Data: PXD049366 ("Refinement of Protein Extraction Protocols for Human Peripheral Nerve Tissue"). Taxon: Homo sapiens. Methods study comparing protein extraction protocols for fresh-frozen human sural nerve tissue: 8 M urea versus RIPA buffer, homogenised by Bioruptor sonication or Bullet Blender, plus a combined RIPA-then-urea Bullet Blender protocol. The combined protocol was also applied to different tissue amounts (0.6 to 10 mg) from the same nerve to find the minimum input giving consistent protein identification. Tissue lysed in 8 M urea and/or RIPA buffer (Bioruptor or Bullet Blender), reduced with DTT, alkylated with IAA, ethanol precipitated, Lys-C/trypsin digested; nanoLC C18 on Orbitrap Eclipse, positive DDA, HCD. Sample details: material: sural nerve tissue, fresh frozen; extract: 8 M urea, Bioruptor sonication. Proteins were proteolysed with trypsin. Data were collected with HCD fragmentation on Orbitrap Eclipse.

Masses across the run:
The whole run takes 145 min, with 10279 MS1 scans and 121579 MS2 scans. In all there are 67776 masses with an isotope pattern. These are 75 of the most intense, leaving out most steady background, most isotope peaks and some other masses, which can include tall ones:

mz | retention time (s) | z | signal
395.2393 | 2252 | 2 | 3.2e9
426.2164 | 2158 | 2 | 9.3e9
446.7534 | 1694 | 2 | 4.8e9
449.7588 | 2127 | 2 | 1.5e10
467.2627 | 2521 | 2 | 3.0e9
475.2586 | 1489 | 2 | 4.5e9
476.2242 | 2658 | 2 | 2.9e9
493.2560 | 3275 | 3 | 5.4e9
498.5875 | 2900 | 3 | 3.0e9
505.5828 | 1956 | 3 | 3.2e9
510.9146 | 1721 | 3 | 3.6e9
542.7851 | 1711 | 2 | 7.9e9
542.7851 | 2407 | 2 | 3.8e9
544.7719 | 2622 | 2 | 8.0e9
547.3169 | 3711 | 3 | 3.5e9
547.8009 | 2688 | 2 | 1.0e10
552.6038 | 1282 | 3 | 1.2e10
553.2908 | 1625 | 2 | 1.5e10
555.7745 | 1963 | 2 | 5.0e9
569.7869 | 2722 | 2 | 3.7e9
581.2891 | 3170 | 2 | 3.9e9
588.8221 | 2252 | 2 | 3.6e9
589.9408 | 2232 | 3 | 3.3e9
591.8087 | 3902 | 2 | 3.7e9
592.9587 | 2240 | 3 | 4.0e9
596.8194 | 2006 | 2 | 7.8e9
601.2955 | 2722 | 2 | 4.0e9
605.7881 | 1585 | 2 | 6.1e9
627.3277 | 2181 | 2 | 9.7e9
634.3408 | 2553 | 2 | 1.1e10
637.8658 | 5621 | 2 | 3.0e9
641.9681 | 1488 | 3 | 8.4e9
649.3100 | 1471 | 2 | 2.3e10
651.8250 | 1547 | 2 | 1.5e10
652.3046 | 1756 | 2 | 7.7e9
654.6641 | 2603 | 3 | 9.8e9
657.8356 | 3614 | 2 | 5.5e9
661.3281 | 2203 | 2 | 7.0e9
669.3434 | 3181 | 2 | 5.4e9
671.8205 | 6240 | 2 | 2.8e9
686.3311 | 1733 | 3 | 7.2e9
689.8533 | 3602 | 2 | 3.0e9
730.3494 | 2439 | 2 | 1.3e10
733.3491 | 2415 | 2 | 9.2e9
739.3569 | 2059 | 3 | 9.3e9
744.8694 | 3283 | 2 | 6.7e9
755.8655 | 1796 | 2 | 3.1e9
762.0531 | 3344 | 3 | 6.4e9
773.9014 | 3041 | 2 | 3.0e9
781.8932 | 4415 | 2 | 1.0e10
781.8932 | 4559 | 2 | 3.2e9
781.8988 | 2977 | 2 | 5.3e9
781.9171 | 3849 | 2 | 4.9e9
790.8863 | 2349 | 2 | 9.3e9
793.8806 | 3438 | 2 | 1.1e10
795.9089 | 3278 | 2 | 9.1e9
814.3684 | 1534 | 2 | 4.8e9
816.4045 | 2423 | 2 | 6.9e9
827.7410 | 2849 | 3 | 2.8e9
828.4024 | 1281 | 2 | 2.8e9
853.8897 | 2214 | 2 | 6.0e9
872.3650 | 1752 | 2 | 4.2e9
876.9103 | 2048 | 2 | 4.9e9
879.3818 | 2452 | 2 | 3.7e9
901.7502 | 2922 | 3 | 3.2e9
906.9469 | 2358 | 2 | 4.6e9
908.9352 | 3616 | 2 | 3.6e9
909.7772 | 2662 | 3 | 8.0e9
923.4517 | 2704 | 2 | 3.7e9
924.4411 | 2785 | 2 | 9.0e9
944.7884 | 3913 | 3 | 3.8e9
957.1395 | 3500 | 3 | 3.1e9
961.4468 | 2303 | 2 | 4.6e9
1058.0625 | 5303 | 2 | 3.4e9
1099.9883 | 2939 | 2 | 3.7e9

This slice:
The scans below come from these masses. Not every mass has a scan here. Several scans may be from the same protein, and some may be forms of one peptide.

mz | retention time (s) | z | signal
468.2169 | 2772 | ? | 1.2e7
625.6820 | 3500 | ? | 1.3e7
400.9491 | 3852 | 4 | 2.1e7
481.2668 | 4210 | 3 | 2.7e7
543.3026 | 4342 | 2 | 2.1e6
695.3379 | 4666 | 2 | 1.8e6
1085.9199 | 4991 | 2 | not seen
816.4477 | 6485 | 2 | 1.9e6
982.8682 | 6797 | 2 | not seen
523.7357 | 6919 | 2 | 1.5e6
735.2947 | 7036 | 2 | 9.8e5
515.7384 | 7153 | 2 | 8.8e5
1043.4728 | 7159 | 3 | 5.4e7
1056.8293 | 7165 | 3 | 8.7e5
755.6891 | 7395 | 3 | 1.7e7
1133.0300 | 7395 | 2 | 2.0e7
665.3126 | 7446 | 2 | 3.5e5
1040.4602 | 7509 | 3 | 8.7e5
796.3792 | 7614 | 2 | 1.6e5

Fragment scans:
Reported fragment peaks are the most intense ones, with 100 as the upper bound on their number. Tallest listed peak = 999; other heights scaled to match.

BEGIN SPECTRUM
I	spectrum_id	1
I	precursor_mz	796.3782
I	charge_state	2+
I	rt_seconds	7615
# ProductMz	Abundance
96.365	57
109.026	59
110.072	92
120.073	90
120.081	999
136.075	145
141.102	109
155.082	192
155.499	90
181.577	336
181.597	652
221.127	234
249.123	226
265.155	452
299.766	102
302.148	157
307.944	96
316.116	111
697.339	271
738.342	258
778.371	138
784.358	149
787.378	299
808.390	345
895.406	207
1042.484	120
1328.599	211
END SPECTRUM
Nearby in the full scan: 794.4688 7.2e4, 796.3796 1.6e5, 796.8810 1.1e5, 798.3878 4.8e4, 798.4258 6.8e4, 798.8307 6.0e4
Peptide candidates:
1. TFPGFFSPM(ox)LGEFV (fair, 65%)
2. TFPGFFSP(ox)MLGEFV (speculative, 20%)
The doubt is over which residue is modified.
From: Fibrinogen alpha chain (FGA, P02671)
Ion assignments (first sequence): immonium F at 120.081, int. PG at 155.082, a2 at 221.127, b2 at 249.123, y2 at 265.155, int. FPG at 302.148, b6 at 697.339, b7 at 784.358, precursor-H2O^2+ at 787.378, y7 at 808.390, y8 at 895.406, y9 at 1042.484

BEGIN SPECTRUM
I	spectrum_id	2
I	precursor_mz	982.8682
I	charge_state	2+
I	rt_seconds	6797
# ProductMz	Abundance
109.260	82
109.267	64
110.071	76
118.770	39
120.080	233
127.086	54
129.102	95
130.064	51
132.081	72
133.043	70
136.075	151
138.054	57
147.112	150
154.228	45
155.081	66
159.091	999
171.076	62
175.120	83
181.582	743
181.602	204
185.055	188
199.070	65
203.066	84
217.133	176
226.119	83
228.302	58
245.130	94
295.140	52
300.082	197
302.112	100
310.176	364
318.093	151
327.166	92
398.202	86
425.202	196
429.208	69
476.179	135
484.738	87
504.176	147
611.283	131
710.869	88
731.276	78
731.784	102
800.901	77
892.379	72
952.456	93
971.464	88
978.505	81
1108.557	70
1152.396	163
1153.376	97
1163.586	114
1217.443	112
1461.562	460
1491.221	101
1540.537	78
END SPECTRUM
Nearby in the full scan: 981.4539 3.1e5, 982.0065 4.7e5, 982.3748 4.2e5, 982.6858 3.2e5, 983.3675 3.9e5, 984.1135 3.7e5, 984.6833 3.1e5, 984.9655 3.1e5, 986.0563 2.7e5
Peptide candidates:
1. DSDWPFC(cam)SDEDWN(deam)YK (firm, 99%)
From: Fibrinogen alpha chain (FGA, P02671)
Ion assignments: immonium F at 120.080, y1-H2O at 129.102, immonium C(cam) at 133.043, immonium Y at 136.075, y1 at 147.112, immonium W at 159.091, b2-H2O at 185.055, b2 at 203.066, int. PF-CO at 217.133, int. PF at 245.130, b3-H2O at 300.082, int. DW at 302.112, y2 at 310.176, b3 at 318.093, y3 at 425.202, a4 at 476.179, b4 at 504.176, y4 at 611.283, y9 at 1217.443, y11 at 1461.562, b12 at 1540.537

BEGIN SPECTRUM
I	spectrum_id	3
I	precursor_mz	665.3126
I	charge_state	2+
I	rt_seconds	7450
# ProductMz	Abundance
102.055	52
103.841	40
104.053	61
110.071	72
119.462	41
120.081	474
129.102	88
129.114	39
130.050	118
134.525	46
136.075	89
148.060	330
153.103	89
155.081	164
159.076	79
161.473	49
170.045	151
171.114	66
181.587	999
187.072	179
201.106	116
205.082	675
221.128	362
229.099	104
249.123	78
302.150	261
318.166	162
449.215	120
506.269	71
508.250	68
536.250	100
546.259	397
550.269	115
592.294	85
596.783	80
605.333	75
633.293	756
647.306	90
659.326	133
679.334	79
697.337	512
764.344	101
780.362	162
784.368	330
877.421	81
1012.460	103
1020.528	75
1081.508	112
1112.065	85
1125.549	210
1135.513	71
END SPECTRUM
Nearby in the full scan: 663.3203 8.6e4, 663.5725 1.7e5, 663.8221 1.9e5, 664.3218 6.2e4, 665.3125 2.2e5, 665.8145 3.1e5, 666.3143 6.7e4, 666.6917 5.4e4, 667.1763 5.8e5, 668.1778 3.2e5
Peptide candidates:
1. TFPGFFSPMLGE (firm, 99%)
From: Fibrinogen alpha chain (FGA, P02671)
Ion assignments: immonium E at 102.055, immonium M at 104.053, immonium F at 120.081, y1-H2O at 130.050, y1 at 148.060, int. PG at 155.081, int. LG at 171.114, y2-H2O at 187.072, int. PM-CO at 201.106, y2 at 205.082, a2 at 221.128, int. PM at 229.099, b2 at 249.123, int. FPG at 302.150, y3 at 318.166, int. PGFFS at 536.250, y5 at 546.259, b5 at 550.269, y6 at 633.293, b6-H2O at 679.334, b6 at 697.337, y7 at 780.362, b7 at 784.368, b9 at 1012.460, y10 at 1081.508, b10 at 1125.549

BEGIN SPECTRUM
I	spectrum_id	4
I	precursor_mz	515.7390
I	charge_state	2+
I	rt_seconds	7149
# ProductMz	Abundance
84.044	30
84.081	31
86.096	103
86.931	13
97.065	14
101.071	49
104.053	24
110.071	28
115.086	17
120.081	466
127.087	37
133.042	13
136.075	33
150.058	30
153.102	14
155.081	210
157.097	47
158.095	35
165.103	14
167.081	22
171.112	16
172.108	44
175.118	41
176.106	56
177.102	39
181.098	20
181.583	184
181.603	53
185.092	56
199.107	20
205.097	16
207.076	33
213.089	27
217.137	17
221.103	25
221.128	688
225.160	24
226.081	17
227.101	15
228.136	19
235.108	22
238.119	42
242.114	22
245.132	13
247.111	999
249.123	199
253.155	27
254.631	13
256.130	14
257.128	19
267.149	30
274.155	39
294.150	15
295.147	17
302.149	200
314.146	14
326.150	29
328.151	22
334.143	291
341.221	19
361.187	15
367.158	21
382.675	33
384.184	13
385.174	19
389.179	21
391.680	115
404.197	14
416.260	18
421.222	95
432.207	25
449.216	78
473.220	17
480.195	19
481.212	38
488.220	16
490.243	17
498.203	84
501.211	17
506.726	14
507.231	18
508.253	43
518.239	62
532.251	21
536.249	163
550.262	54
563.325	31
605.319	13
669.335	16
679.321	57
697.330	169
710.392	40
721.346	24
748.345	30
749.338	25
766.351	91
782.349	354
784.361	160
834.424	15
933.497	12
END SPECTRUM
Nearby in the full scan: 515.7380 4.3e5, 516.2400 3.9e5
Compared with scan 3, the neutral mass is about 299.15 Da lighter. The peaks in common include that scan's b2, b5, b6 and b7. Moved by the same mass: scan 3's y5 to 247.111 (y2 here), y6 to 334.143 (y3 here), y7 to 481.212 (y4 here), y10 to 782.349 (y7 here).
Peptide candidates:
1. TFPGFFSPM (firm, 98%)
From: Fibrinogen alpha chain (FGA, P02671)
Ion assignments: immonium M at 104.053, immonium F at 120.081, int. PG-CO at 127.087, y1 at 150.058, int. PG at 155.081, int. SP-CO at 157.097, int. SP-H2O at 167.081, int. GF-CO at 177.102, int. SP at 185.092, int. GF at 205.097, a2 at 221.128, int. FS at 235.108, y2 at 247.111, b2 at 249.123, int. FPG at 302.149, y3 at 334.143, int. FPGF at 449.216, y4 at 481.212, precursor-H2O^2+ at 506.726, precursor-NH3^2+ at 507.231, b5-H2O at 532.251, int. PGFFS at 536.249, b5 at 550.262, a6 at 669.335, b6-H2O at 679.321, b6 at 697.330, b7-H2O at 766.351, y7 at 782.349, b7 at 784.361

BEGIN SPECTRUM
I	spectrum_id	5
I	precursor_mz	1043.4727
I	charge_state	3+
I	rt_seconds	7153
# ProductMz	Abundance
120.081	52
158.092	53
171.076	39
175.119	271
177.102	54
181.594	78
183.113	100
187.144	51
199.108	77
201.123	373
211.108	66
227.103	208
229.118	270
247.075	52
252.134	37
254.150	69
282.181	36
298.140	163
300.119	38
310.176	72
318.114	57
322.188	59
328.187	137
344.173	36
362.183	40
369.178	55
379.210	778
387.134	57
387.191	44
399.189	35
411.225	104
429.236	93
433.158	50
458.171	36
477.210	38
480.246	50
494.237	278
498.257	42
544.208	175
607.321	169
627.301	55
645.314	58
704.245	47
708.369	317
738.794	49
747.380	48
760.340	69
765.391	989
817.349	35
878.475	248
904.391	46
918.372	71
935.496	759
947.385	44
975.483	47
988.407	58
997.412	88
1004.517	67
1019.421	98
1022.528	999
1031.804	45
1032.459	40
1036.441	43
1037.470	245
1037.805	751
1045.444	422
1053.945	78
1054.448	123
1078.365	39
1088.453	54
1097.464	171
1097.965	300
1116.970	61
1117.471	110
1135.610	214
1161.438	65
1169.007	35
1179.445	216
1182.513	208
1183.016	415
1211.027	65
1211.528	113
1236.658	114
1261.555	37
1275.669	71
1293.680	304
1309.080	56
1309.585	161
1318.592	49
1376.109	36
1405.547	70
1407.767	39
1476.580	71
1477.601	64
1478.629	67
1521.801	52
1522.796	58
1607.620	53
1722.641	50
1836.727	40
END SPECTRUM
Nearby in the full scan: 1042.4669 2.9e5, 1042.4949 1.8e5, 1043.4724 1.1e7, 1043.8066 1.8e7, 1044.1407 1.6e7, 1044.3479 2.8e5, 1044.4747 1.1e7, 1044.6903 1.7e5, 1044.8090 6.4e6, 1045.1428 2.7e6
Peptide candidates:
1. EVVTSEDGSDC(cam)PEAMDLGTLSGIGTLDGFR (firm, 99%)
From: Fibrinogen alpha chain (FGA, P02671)
Ion assignments: immonium F at 120.081, y1-NH3 at 158.092, y1 at 175.119, y3-NH3^2+ at 181.594, int. PE-CO at 199.108, a2 at 201.123, b2-H2O at 211.108, int. PE at 227.103, b2 at 229.118, int. MD at 247.075, int. PEA at 298.140, b3-H2O at 310.176, int. AMD at 318.114, y2 at 322.188, b3 at 328.187, y3-NH3 at 362.183, y3 at 379.210, int. C(cam)PE at 387.134, int. DLGT at 387.191, b4-H2O at 411.225, b4 at 429.236, int. TSED at 433.158, int. C(cam)PEA at 458.171, y4-NH3 at 477.210, y4 at 494.237, b5-H2O at 498.257, int. PEAMD at 544.208, y5 at 607.321, b6-H2O at 627.301, b6 at 645.314, y6 at 708.369, y7-H2O at 747.380, b7 at 760.340, y7 at 765.391, y8 at 878.475, b9 at 904.391, y9 at 935.496, y19^2+ at 975.483, y10-H2O at 1004.517, b10 at 1019.421, y10 at 1022.528, precursor-H2O^3+ at 1037.470, precursor-NH3^3+ at 1037.805, y11 at 1135.610, b11-H2O at 1161.438, b11 at 1179.445, y12 at 1236.658, y13-H2O at 1275.669, y13 at 1293.680, b13 at 1405.547, b14 at 1476.580, y15 at 1521.801, y15 M+1 at 1522.796, b15 at 1607.620, b16 at 1722.641

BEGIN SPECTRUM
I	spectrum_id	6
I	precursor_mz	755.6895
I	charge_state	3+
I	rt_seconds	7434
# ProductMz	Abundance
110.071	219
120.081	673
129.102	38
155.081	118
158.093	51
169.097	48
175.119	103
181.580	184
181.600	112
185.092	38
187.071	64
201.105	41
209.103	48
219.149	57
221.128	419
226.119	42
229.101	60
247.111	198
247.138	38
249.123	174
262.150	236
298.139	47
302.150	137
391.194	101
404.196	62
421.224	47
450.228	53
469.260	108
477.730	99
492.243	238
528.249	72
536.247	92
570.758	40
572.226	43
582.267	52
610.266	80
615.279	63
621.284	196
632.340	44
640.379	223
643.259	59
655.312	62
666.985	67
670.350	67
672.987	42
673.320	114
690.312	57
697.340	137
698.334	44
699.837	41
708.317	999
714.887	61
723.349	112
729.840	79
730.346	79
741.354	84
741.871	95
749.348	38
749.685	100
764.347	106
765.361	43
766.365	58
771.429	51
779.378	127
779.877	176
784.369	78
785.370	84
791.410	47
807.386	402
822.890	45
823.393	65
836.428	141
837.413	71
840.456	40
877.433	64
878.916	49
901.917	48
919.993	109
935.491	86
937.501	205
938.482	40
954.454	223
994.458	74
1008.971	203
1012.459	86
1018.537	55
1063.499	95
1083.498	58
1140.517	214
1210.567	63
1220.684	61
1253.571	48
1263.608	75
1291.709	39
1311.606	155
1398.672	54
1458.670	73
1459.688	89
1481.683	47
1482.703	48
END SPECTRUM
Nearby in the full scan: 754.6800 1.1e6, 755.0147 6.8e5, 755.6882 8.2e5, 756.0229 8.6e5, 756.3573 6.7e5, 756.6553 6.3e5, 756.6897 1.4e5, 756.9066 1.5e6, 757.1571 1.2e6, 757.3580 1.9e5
Against scan 3, the neutral mass is about 935.44 Da heavier. The peaks in common include scan 3's b2, b6, b7 and b9. Moved by the same mass: that scan's y1 to 1083.498 (y9 here), y2 to 1140.517 (y10 here), y5 to 1481.683 (y13 here).
Peptide candidates:
1. TFPGFFSPMLGEFVSETESR (firm, 99%)
From: Fibrinogen alpha chain (FGA, P02671)
Ion assignments: immonium F at 120.081, int. PG at 155.081, y1-NH3 at 158.093, y1 at 175.119, int. SP at 185.092, int. GE at 187.071, int. PM-CO at 201.105, a2 at 221.128, int. PM at 229.101, b2 at 249.123, y2 at 262.150, int. FPG at 302.150, y3 at 391.194, y7^2+ at 404.196, y8^2+ at 477.730, y4 at 492.243, int. PMLGE at 528.249, int. PGFFS at 536.247, y10^2+ at 570.758, y5 at 621.284, y18^3+ at 672.987, y6-H2O at 690.312, b6 at 697.340, y6 at 708.317, y13^2+ at 741.354, precursor-H2O^3+ at 749.685, b7-H2O at 766.365, b7 at 784.369, y7 at 807.386, y8 at 954.454, b9-H2O at 994.458, y18^2+ at 1008.971, b9 at 1012.459, y9 at 1083.498, y10 at 1140.517, b12 at 1311.606, b13 at 1458.670, y13 at 1481.683

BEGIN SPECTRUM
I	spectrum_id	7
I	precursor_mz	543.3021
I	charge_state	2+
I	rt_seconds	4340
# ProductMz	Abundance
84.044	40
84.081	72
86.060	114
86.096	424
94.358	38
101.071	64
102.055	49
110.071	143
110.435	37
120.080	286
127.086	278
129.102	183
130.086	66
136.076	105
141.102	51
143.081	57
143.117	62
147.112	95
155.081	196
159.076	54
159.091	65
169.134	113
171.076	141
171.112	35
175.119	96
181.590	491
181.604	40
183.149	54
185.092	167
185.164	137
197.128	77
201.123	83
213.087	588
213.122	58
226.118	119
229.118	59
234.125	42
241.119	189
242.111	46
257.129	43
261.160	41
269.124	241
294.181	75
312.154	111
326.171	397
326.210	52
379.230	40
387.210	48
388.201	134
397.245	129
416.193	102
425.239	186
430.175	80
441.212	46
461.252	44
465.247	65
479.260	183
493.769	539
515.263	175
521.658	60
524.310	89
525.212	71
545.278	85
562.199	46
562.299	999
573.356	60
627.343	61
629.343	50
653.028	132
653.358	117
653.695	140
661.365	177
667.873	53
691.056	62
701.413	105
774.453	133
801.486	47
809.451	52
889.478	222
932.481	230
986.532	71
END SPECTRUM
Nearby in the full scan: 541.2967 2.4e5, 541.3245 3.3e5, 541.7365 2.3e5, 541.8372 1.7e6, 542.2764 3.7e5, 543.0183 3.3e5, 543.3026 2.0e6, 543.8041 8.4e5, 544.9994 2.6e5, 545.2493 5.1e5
Peptide candidates:
1. VPDLVPGNFK (firm, 99%)
From: Fibrinogen alpha chain (FGA, P02671)
Ion assignments: immonium K-NH3 at 84.081, immonium L/I at 86.096, immonium F at 120.080, y1-H2O at 129.102, y1-NH3 at 130.086, y1 at 147.112, a2 at 169.134, b2 at 197.128, int. PGN at 269.124, y2 at 294.181, b3 at 312.154, int. PDL at 326.171, a4 at 397.245, int. PGNF at 416.193, b4 at 425.239, y4 at 465.247, y9^2+ at 493.769, b5 at 524.310, y5-NH3 at 545.278, y5 at 562.299, y6 at 661.365, y7 at 774.453, y8 at 889.478, y9 at 986.532

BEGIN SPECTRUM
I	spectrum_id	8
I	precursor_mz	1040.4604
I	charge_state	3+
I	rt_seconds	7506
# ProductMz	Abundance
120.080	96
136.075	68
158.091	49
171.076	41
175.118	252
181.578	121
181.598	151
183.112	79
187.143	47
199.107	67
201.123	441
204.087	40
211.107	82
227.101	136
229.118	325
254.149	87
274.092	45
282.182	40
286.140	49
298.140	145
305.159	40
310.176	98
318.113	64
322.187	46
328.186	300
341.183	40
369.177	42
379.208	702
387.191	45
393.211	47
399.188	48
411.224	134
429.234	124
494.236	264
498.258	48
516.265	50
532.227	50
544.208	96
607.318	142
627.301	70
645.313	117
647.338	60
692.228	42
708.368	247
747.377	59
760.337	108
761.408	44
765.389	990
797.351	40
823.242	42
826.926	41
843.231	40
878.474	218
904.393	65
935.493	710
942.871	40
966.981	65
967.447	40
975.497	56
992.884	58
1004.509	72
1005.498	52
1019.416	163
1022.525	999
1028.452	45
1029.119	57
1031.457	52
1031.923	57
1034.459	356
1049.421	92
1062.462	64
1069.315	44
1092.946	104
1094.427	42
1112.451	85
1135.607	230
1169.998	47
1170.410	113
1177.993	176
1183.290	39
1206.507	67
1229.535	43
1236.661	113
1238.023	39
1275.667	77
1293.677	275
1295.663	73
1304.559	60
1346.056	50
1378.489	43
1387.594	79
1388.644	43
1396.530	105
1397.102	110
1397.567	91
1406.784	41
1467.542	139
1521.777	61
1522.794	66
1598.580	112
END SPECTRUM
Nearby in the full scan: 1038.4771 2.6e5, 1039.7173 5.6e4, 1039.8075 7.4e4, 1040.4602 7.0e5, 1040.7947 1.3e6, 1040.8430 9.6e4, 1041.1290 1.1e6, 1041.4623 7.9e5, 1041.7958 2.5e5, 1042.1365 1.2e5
Compared with scan 5, the neutral mass is about 9.04 Da lighter. Shared peaks include scan 5's y7, y8, y9, y10, y11, y12, y13 and y15. Shifted by that mass: that scan's b11 to 1170.410, b14 to 1467.542, b15 to 1598.580.
Peptide candidates:
1. EVVTSEDGSDC(triox)PEAMDLGTLSGIGTLDGFR (good, 90%)
From: Fibrinogen alpha chain (FGA, P02671)
Ion assignments: immonium F at 120.080, y1-NH3 at 158.091, y1 at 175.118, int. PE-CO at 199.107, a2 at 201.123, b2-H2O at 211.107, int. PE at 227.101, b2 at 229.118, int. DLG at 286.140, int. PEA at 298.140, y2-NH3 at 305.159, b3-H2O at 310.176, int. AMD at 318.113, y2 at 322.187, b3 at 328.186, y3 at 379.208, b4-H2O at 411.224, b4 at 429.234, y4 at 494.236, b5-H2O at 498.258, b5 at 516.265, int. PEAMD at 544.208, y5 at 607.318, b6-H2O at 627.301, b6 at 645.313, y13^2+ at 647.338, y6 at 708.368, y7-H2O at 747.377, b7 at 760.337, y7 at 765.389, y16^2+ at 826.926, y8 at 878.474, b9 at 904.393, y9 at 935.493, y19-NH3^2+ at 966.981, y10-H2O at 1004.509, y10-NH3 at 1005.498, b10 at 1019.416, y10 at 1022.525, precursor-H2O^3+ at 1034.459, y11 at 1135.607, b11 at 1170.410, y24-NH3^2+ at 1229.535, y12 at 1236.661, y24^2+ at 1238.023, y13-H2O at 1275.667, y13 at 1293.677, b13-H2O at 1378.489, y27-H2O^2+ at 1387.594, b14 at 1467.542, y15 at 1521.777, b15 at 1598.580

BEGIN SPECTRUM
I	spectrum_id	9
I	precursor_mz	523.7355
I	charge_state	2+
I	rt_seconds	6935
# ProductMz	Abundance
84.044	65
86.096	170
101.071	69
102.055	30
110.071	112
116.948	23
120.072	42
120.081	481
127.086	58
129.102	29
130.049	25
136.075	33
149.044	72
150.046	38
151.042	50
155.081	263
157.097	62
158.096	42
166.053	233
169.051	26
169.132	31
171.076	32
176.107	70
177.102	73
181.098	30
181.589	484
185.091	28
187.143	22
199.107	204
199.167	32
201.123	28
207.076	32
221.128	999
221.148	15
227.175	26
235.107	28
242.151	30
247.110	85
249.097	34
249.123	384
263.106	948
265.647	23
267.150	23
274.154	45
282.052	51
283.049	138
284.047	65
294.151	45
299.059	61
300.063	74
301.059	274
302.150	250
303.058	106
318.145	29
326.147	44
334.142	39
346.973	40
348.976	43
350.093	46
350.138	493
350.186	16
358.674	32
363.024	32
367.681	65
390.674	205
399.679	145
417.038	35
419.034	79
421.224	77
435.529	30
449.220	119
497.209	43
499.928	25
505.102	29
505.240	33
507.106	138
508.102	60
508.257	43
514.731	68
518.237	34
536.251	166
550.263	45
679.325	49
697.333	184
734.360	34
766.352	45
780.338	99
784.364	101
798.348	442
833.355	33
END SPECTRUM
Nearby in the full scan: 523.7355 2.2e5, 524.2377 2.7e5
Compared with scan 4, the neutral mass is about 15.99 Da heavier. The peaks in common include scan 4's b2, b5, b6 and b7. Shifted by that mass: that scan's y1 to 166.053, y2 to 263.106, y3 to 350.138, y4 to 497.209, y7 to 798.348.
Peptide candidates:
1. TFPGFFSPM(ox) (good, 95%)
From: Fibrinogen alpha chain (FGA, P02671)
Ion assignments: y1-CH4SO at 102.055, immonium F at 120.081, int. PG-CO at 127.086, int. PG at 155.081, int. SP-CO at 157.097, y1 at 166.053, int. SP at 185.091, y2-CH4SO at 199.107, a2 at 221.128, int. FS at 235.107, b2 at 249.123, y2 at 263.106, int. FPG at 302.150, y3 at 350.138, int. FPGF at 449.220, y4 at 497.209, precursor-H2O^2+ at 514.731, int. PGFFS at 536.251, b5 at 550.263, b6-H2O at 679.325, b6 at 697.333, b7-H2O at 766.352, y7-H2O at 780.338, b7 at 784.364, y7 at 798.348

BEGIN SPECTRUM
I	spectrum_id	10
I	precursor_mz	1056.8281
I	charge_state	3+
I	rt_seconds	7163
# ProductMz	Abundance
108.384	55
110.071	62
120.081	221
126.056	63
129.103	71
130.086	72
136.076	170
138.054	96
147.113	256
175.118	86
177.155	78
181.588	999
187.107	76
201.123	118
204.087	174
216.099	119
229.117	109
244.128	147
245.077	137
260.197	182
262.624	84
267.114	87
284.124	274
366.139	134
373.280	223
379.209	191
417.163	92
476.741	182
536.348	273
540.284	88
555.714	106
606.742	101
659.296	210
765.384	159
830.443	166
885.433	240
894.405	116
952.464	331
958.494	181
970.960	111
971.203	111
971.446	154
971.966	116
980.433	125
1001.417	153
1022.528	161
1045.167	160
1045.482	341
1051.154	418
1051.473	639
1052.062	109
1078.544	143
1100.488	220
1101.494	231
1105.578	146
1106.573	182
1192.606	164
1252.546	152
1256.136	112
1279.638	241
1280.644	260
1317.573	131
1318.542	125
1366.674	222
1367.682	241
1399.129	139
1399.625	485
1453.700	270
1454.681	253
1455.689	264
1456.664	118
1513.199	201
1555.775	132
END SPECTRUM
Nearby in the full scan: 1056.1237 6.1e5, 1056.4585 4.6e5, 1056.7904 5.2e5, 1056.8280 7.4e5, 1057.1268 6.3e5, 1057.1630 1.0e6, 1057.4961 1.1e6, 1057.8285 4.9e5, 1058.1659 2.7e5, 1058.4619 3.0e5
Peptide candidates:
1. N(deam)SVDELNNNVEAVSQTSSSSFQYMYLLK (good, 95%)
From: Fibrinogen beta chain (FGB, P02675)
Ion assignments: immonium F at 120.081, y1-H2O at 129.103, y1-NH3 at 130.086, immonium Y at 136.076, y1 at 147.113, y2 at 260.197, b3-H2O at 284.124, y3 at 373.280, b4 at 417.163, y4 at 536.348, b6 at 659.296, y6 at 830.443, y15^2+ at 885.433, y7 at 958.494, b9 at 1001.417, precursor-NH3^3+ at 1051.154, b10 at 1100.488, b10 M+1 at 1101.494, y8 at 1105.578, y8 M+1 at 1106.573, y9 at 1192.606, y10 at 1279.638, y10 M+1 at 1280.644, y11 at 1366.674, y24-H2O^2+ at 1367.682, b13 at 1399.625, y12 at 1453.700

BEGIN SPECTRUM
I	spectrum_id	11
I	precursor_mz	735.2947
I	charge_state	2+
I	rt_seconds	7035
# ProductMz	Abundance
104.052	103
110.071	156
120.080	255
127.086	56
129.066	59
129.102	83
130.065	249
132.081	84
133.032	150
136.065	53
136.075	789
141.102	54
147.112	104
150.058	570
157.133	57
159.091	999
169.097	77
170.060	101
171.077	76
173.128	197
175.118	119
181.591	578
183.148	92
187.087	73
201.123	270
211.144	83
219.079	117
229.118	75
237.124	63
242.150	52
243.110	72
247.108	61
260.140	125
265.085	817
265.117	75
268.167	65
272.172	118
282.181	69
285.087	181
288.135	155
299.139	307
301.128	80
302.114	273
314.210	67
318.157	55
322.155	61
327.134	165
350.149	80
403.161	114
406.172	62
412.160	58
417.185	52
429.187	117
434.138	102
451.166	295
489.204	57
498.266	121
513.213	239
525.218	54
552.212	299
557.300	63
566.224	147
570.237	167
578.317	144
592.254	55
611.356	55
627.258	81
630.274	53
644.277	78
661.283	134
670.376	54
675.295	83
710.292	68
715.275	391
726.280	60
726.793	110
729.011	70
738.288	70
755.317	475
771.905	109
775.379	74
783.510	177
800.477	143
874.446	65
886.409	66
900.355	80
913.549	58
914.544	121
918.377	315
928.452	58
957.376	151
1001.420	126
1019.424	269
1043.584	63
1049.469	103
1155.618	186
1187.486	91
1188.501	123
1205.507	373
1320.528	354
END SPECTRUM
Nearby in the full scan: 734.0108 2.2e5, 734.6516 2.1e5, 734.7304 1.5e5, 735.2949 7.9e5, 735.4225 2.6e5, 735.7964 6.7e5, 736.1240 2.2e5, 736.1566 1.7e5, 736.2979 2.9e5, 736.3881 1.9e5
Peptide candidates:
1. YYWGGQYTWDM (firm, 99%)
From: Fibrinogen beta chain (FGB, P02675)
Ion assignments: immonium M at 104.052, immonium Y at 136.075, y1 at 150.058, immonium W at 159.091, int. YT-CO at 237.124, int. GGQ at 243.110, int. YT-H2O at 247.108, int. TW-CO at 260.140, y2 at 265.085, int. YT at 265.117, int. TW at 288.135, a2 at 299.139, int. WGG at 301.128, int. WD at 302.114, int. YW-CO at 322.155, b2 at 327.134, int. YW at 350.149, int. TWD at 403.161, int. GGQY at 406.172, int. WGGQ at 429.187, y3 at 451.166, b3 at 513.213, y4 at 552.212, int. YTWD at 566.224, b4 at 570.237, b5 at 627.258, y5 at 715.275, b6-NH3 at 738.288, b6 at 755.317, y7 at 900.355, b7 at 918.377, y8 at 957.376, b8-H2O at 1001.420, b8 at 1019.424, b9-H2O at 1187.486, b9 at 1205.507, b10 at 1320.528

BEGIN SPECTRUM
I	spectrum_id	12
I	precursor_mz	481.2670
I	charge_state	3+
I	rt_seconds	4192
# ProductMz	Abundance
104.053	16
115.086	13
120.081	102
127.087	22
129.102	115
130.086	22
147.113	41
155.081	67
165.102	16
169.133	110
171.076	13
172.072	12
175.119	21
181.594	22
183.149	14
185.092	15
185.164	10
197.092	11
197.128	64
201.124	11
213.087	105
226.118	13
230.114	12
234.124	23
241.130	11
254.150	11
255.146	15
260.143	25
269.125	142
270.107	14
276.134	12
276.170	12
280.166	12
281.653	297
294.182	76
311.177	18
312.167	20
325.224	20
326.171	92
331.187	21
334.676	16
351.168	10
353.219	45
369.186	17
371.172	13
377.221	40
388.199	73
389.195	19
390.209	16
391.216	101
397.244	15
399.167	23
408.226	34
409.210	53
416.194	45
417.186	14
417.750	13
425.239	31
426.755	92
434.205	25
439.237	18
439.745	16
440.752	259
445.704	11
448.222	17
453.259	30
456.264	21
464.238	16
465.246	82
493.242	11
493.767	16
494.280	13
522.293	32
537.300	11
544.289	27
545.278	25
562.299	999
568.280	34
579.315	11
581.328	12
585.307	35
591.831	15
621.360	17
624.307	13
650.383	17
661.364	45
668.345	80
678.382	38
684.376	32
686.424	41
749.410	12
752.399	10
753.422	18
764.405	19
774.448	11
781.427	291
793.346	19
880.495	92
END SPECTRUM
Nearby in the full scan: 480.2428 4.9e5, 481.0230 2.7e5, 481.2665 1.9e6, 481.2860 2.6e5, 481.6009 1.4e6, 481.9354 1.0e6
Compared with scan 7, this peptide measures about 356.19 Da heavier. The peaks in common include that scan's y1, y2, y4, y5, y6, y7 and y9^2+. Moved by the same mass: that scan's b3 to 668.345 (b6 here), b4 to 781.427 (b7 here), b5 to 880.495 (b8 here).
Peptide candidates:
1. MKPVPDLVPGNFK (firm, 99%)
From: Fibrinogen alpha chain (FGA, P02671)
Ion assignments: immonium M at 104.053, immonium F at 120.081, int. PG-CO at 127.087, y1-H2O at 129.102, y1-NH3 at 130.086, y1 at 147.113, int. PG at 155.081, int. PV-CO at 169.133, int. GN at 172.072, int. PD-CO at 185.092, int. PV at 197.128, int. PD at 213.087, int. VPG at 254.150, b2 at 260.143, int. PGN at 269.125, y2-H2O at 276.170, y5^2+ at 281.653, y2 at 294.182, int. KPV at 325.224, int. PDL at 326.171, y6^2+ at 331.187, b6^2+ at 334.676, b7^2+ at 391.216, y3 at 408.226, int. PVPD at 409.210, int. PGNF at 416.194, int. VPDL at 425.239, b4-NH3 at 439.237, b8^2+ at 440.752, y4-NH3 at 448.222, b4 at 456.264, y4 at 465.246, y9^2+ at 493.767, int. PVPDL at 522.293, y5 at 562.299, int. PDLVPG at 579.315, y11^2+ at 591.831, int. PVPDLV at 621.360, y6 at 661.364, b6 at 668.345, b7-NH3 at 764.405, y7 at 774.448, b7 at 781.427, b8 at 880.495

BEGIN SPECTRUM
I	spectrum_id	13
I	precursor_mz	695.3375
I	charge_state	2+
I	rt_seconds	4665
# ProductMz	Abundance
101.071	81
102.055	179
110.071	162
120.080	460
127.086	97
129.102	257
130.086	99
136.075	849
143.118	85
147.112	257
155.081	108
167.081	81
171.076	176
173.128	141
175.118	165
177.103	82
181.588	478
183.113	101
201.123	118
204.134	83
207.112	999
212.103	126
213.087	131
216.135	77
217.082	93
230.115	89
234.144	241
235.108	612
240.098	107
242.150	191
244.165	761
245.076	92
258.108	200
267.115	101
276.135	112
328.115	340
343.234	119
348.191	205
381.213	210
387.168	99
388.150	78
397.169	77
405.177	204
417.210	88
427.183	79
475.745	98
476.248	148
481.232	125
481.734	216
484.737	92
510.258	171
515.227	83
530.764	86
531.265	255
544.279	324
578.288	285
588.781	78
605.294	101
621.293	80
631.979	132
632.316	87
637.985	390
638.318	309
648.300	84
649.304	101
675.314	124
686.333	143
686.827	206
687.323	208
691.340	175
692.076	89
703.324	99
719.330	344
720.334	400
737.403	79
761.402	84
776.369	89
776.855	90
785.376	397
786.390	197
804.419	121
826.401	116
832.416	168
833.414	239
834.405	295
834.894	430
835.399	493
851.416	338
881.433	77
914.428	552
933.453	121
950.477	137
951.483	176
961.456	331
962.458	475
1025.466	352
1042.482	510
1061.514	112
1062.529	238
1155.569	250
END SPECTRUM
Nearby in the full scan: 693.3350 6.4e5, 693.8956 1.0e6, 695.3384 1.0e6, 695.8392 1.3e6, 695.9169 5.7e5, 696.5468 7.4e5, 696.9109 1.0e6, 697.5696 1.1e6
Peptide candidates:
1. AYIQEFQEFSK (firm, 99%)
From: Olfactomedin-like protein 1 (OLFML1, Q6UWY5)
Ion assignments: immonium Q at 101.071, immonium E at 102.055, immonium F at 120.080, y1-H2O at 129.102, y1-NH3 at 130.086, immonium Y at 136.075, y1 at 147.112, a2 at 207.112, y2-H2O at 216.135, y2 at 234.144, b2 at 235.108, b3 at 348.191, y3 at 381.213, int. QEF-H2O at 387.168, int. QEF at 405.177, b4 at 476.248, y4 at 510.258, y9^2+ at 578.288, b5 at 605.294, y5-NH3 at 621.293, y5 at 638.318, precursor-H2O^2+ at 686.333, precursor-NH3^2+ at 686.827, precursor-NH3^2+ M+1 at 687.323, y6 at 785.376, y7 at 914.428, y8-NH3 at 1025.466, y8 at 1042.482, y9 at 1155.569

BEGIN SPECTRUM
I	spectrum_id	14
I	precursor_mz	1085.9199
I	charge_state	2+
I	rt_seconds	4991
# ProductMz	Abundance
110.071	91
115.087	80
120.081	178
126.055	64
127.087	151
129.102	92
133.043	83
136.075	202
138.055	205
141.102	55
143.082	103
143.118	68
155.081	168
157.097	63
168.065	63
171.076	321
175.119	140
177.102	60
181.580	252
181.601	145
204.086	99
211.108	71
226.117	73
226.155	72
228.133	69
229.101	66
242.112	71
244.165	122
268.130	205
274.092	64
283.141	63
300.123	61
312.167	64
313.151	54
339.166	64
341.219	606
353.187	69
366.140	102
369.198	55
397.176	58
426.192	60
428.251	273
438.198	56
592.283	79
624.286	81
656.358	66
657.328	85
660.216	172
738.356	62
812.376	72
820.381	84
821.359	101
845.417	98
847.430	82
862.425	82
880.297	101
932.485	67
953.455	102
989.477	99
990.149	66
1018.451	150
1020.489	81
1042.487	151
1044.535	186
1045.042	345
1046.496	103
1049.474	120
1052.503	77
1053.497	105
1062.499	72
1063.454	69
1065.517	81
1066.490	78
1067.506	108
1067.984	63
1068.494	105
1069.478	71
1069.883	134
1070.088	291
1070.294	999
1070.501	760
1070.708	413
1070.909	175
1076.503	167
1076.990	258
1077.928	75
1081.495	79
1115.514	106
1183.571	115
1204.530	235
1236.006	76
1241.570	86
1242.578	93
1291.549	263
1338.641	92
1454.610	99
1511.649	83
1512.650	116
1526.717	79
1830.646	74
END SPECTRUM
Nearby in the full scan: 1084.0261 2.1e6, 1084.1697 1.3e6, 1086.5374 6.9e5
Peptide candidates:
1. C(cam)IC(cam)N(-nh3)EGYSGEDC(cam)SEVSPPK (fair, 70%)
From: Tenascin (TNC, P24821), if the peptide is right
Ion assignments: y1-H2O at 129.102, a1 at 133.043, immonium Y at 136.075, y2-H2O at 226.155, y2 at 244.165, y3 at 341.219, y4 at 428.251, y6 at 656.358, b5 at 660.216, b7 at 880.297, y9 at 1018.451, y11 at 1204.530, y12 at 1291.549, y13 at 1454.610, y14 at 1511.649, y14 M+1 at 1512.650, b16 at 1830.646

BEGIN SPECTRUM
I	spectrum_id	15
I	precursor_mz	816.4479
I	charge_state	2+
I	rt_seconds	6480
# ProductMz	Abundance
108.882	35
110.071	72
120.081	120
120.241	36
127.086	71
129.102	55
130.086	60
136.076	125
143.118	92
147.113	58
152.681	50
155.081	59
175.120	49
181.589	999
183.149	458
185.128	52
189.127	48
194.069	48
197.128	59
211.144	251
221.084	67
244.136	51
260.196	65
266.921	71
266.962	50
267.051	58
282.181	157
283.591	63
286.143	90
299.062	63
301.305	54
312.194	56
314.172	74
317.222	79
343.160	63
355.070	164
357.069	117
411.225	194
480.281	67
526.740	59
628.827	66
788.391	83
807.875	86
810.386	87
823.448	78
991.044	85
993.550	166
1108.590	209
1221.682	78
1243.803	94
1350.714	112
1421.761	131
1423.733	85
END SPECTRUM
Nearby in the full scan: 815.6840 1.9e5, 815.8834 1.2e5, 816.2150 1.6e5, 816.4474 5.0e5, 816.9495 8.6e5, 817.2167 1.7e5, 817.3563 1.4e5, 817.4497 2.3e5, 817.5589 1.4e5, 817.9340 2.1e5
Peptide candidates:
1. PLAEIDGIELTYGIK (firm, 99%)
From: Tenascin (TNC, P24821)
Ion assignments: y1-H2O at 129.102, y1-NH3 at 130.086, immonium Y at 136.076, y1 at 147.113, a2 at 183.149, b2 at 211.144, y2 at 260.196, b3 at 282.181, int. LAE at 314.172, y3 at 317.222, b4 at 411.225, y4 at 480.281, y7 at 823.448, y9 at 993.550, y10 at 1108.590, y11 at 1221.682, y12 at 1350.714, y13 at 1421.761

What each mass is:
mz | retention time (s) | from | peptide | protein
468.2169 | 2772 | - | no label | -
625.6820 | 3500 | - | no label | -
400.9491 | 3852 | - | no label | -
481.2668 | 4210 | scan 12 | MKPVPDLVPGNFK | FGA
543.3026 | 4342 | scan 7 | VPDLVPGNFK | FGA
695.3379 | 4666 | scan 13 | AYIQEFQEFSK | OLFML1
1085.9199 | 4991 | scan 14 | C(cam)IC(cam)N(-nh3)EGYSGEDC(cam)SEVSPPK (uncertain) | TNC, if the peptide is right
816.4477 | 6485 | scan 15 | PLAEIDGIELTYGIK | TNC
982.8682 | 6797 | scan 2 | DSDWPFC(cam)SDEDWN(deam)YK | FGA
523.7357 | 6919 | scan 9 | TFPGFFSPM(ox) | FGA
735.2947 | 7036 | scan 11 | YYWGGQYTWDM | FGB
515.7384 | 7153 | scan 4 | TFPGFFSPM | FGA
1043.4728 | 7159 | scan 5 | EVVTSEDGSDC(cam)PEAMDLGTLSGIGTLDGFR | FGA
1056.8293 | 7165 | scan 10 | N(deam)SVDELNNNVEAVSQTSSSSFQYMYLLK | FGB
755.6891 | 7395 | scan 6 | TFPGFFSPMLGEFVSETESR | FGA
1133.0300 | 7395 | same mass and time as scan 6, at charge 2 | TFPGFFSPMLGEFVSETESR | FGA
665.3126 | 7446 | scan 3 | TFPGFFSPMLGE | FGA
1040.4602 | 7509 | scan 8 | EVVTSEDGSDC(triox)PEAMDLGTLSGIGTLDGFR | FGA
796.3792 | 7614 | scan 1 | TFPGFFSPM(ox)LGEFV (site uncertain) | FGA

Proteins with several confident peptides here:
- Scans 1, 2, 3, 4, 5, 6, 7, 8, 9 and 12: 8 peptides of Fibrinogen alpha chain (FGA, P02671). These scans cover residues 49-63, 226-238, 481-510 and 528-547 of its 866 residues.
- Scans 10 and 11: 2 peptides of Fibrinogen beta chain (FGB, P02675). These scans cover residues 125-152 and 446-456 of its 491 residues.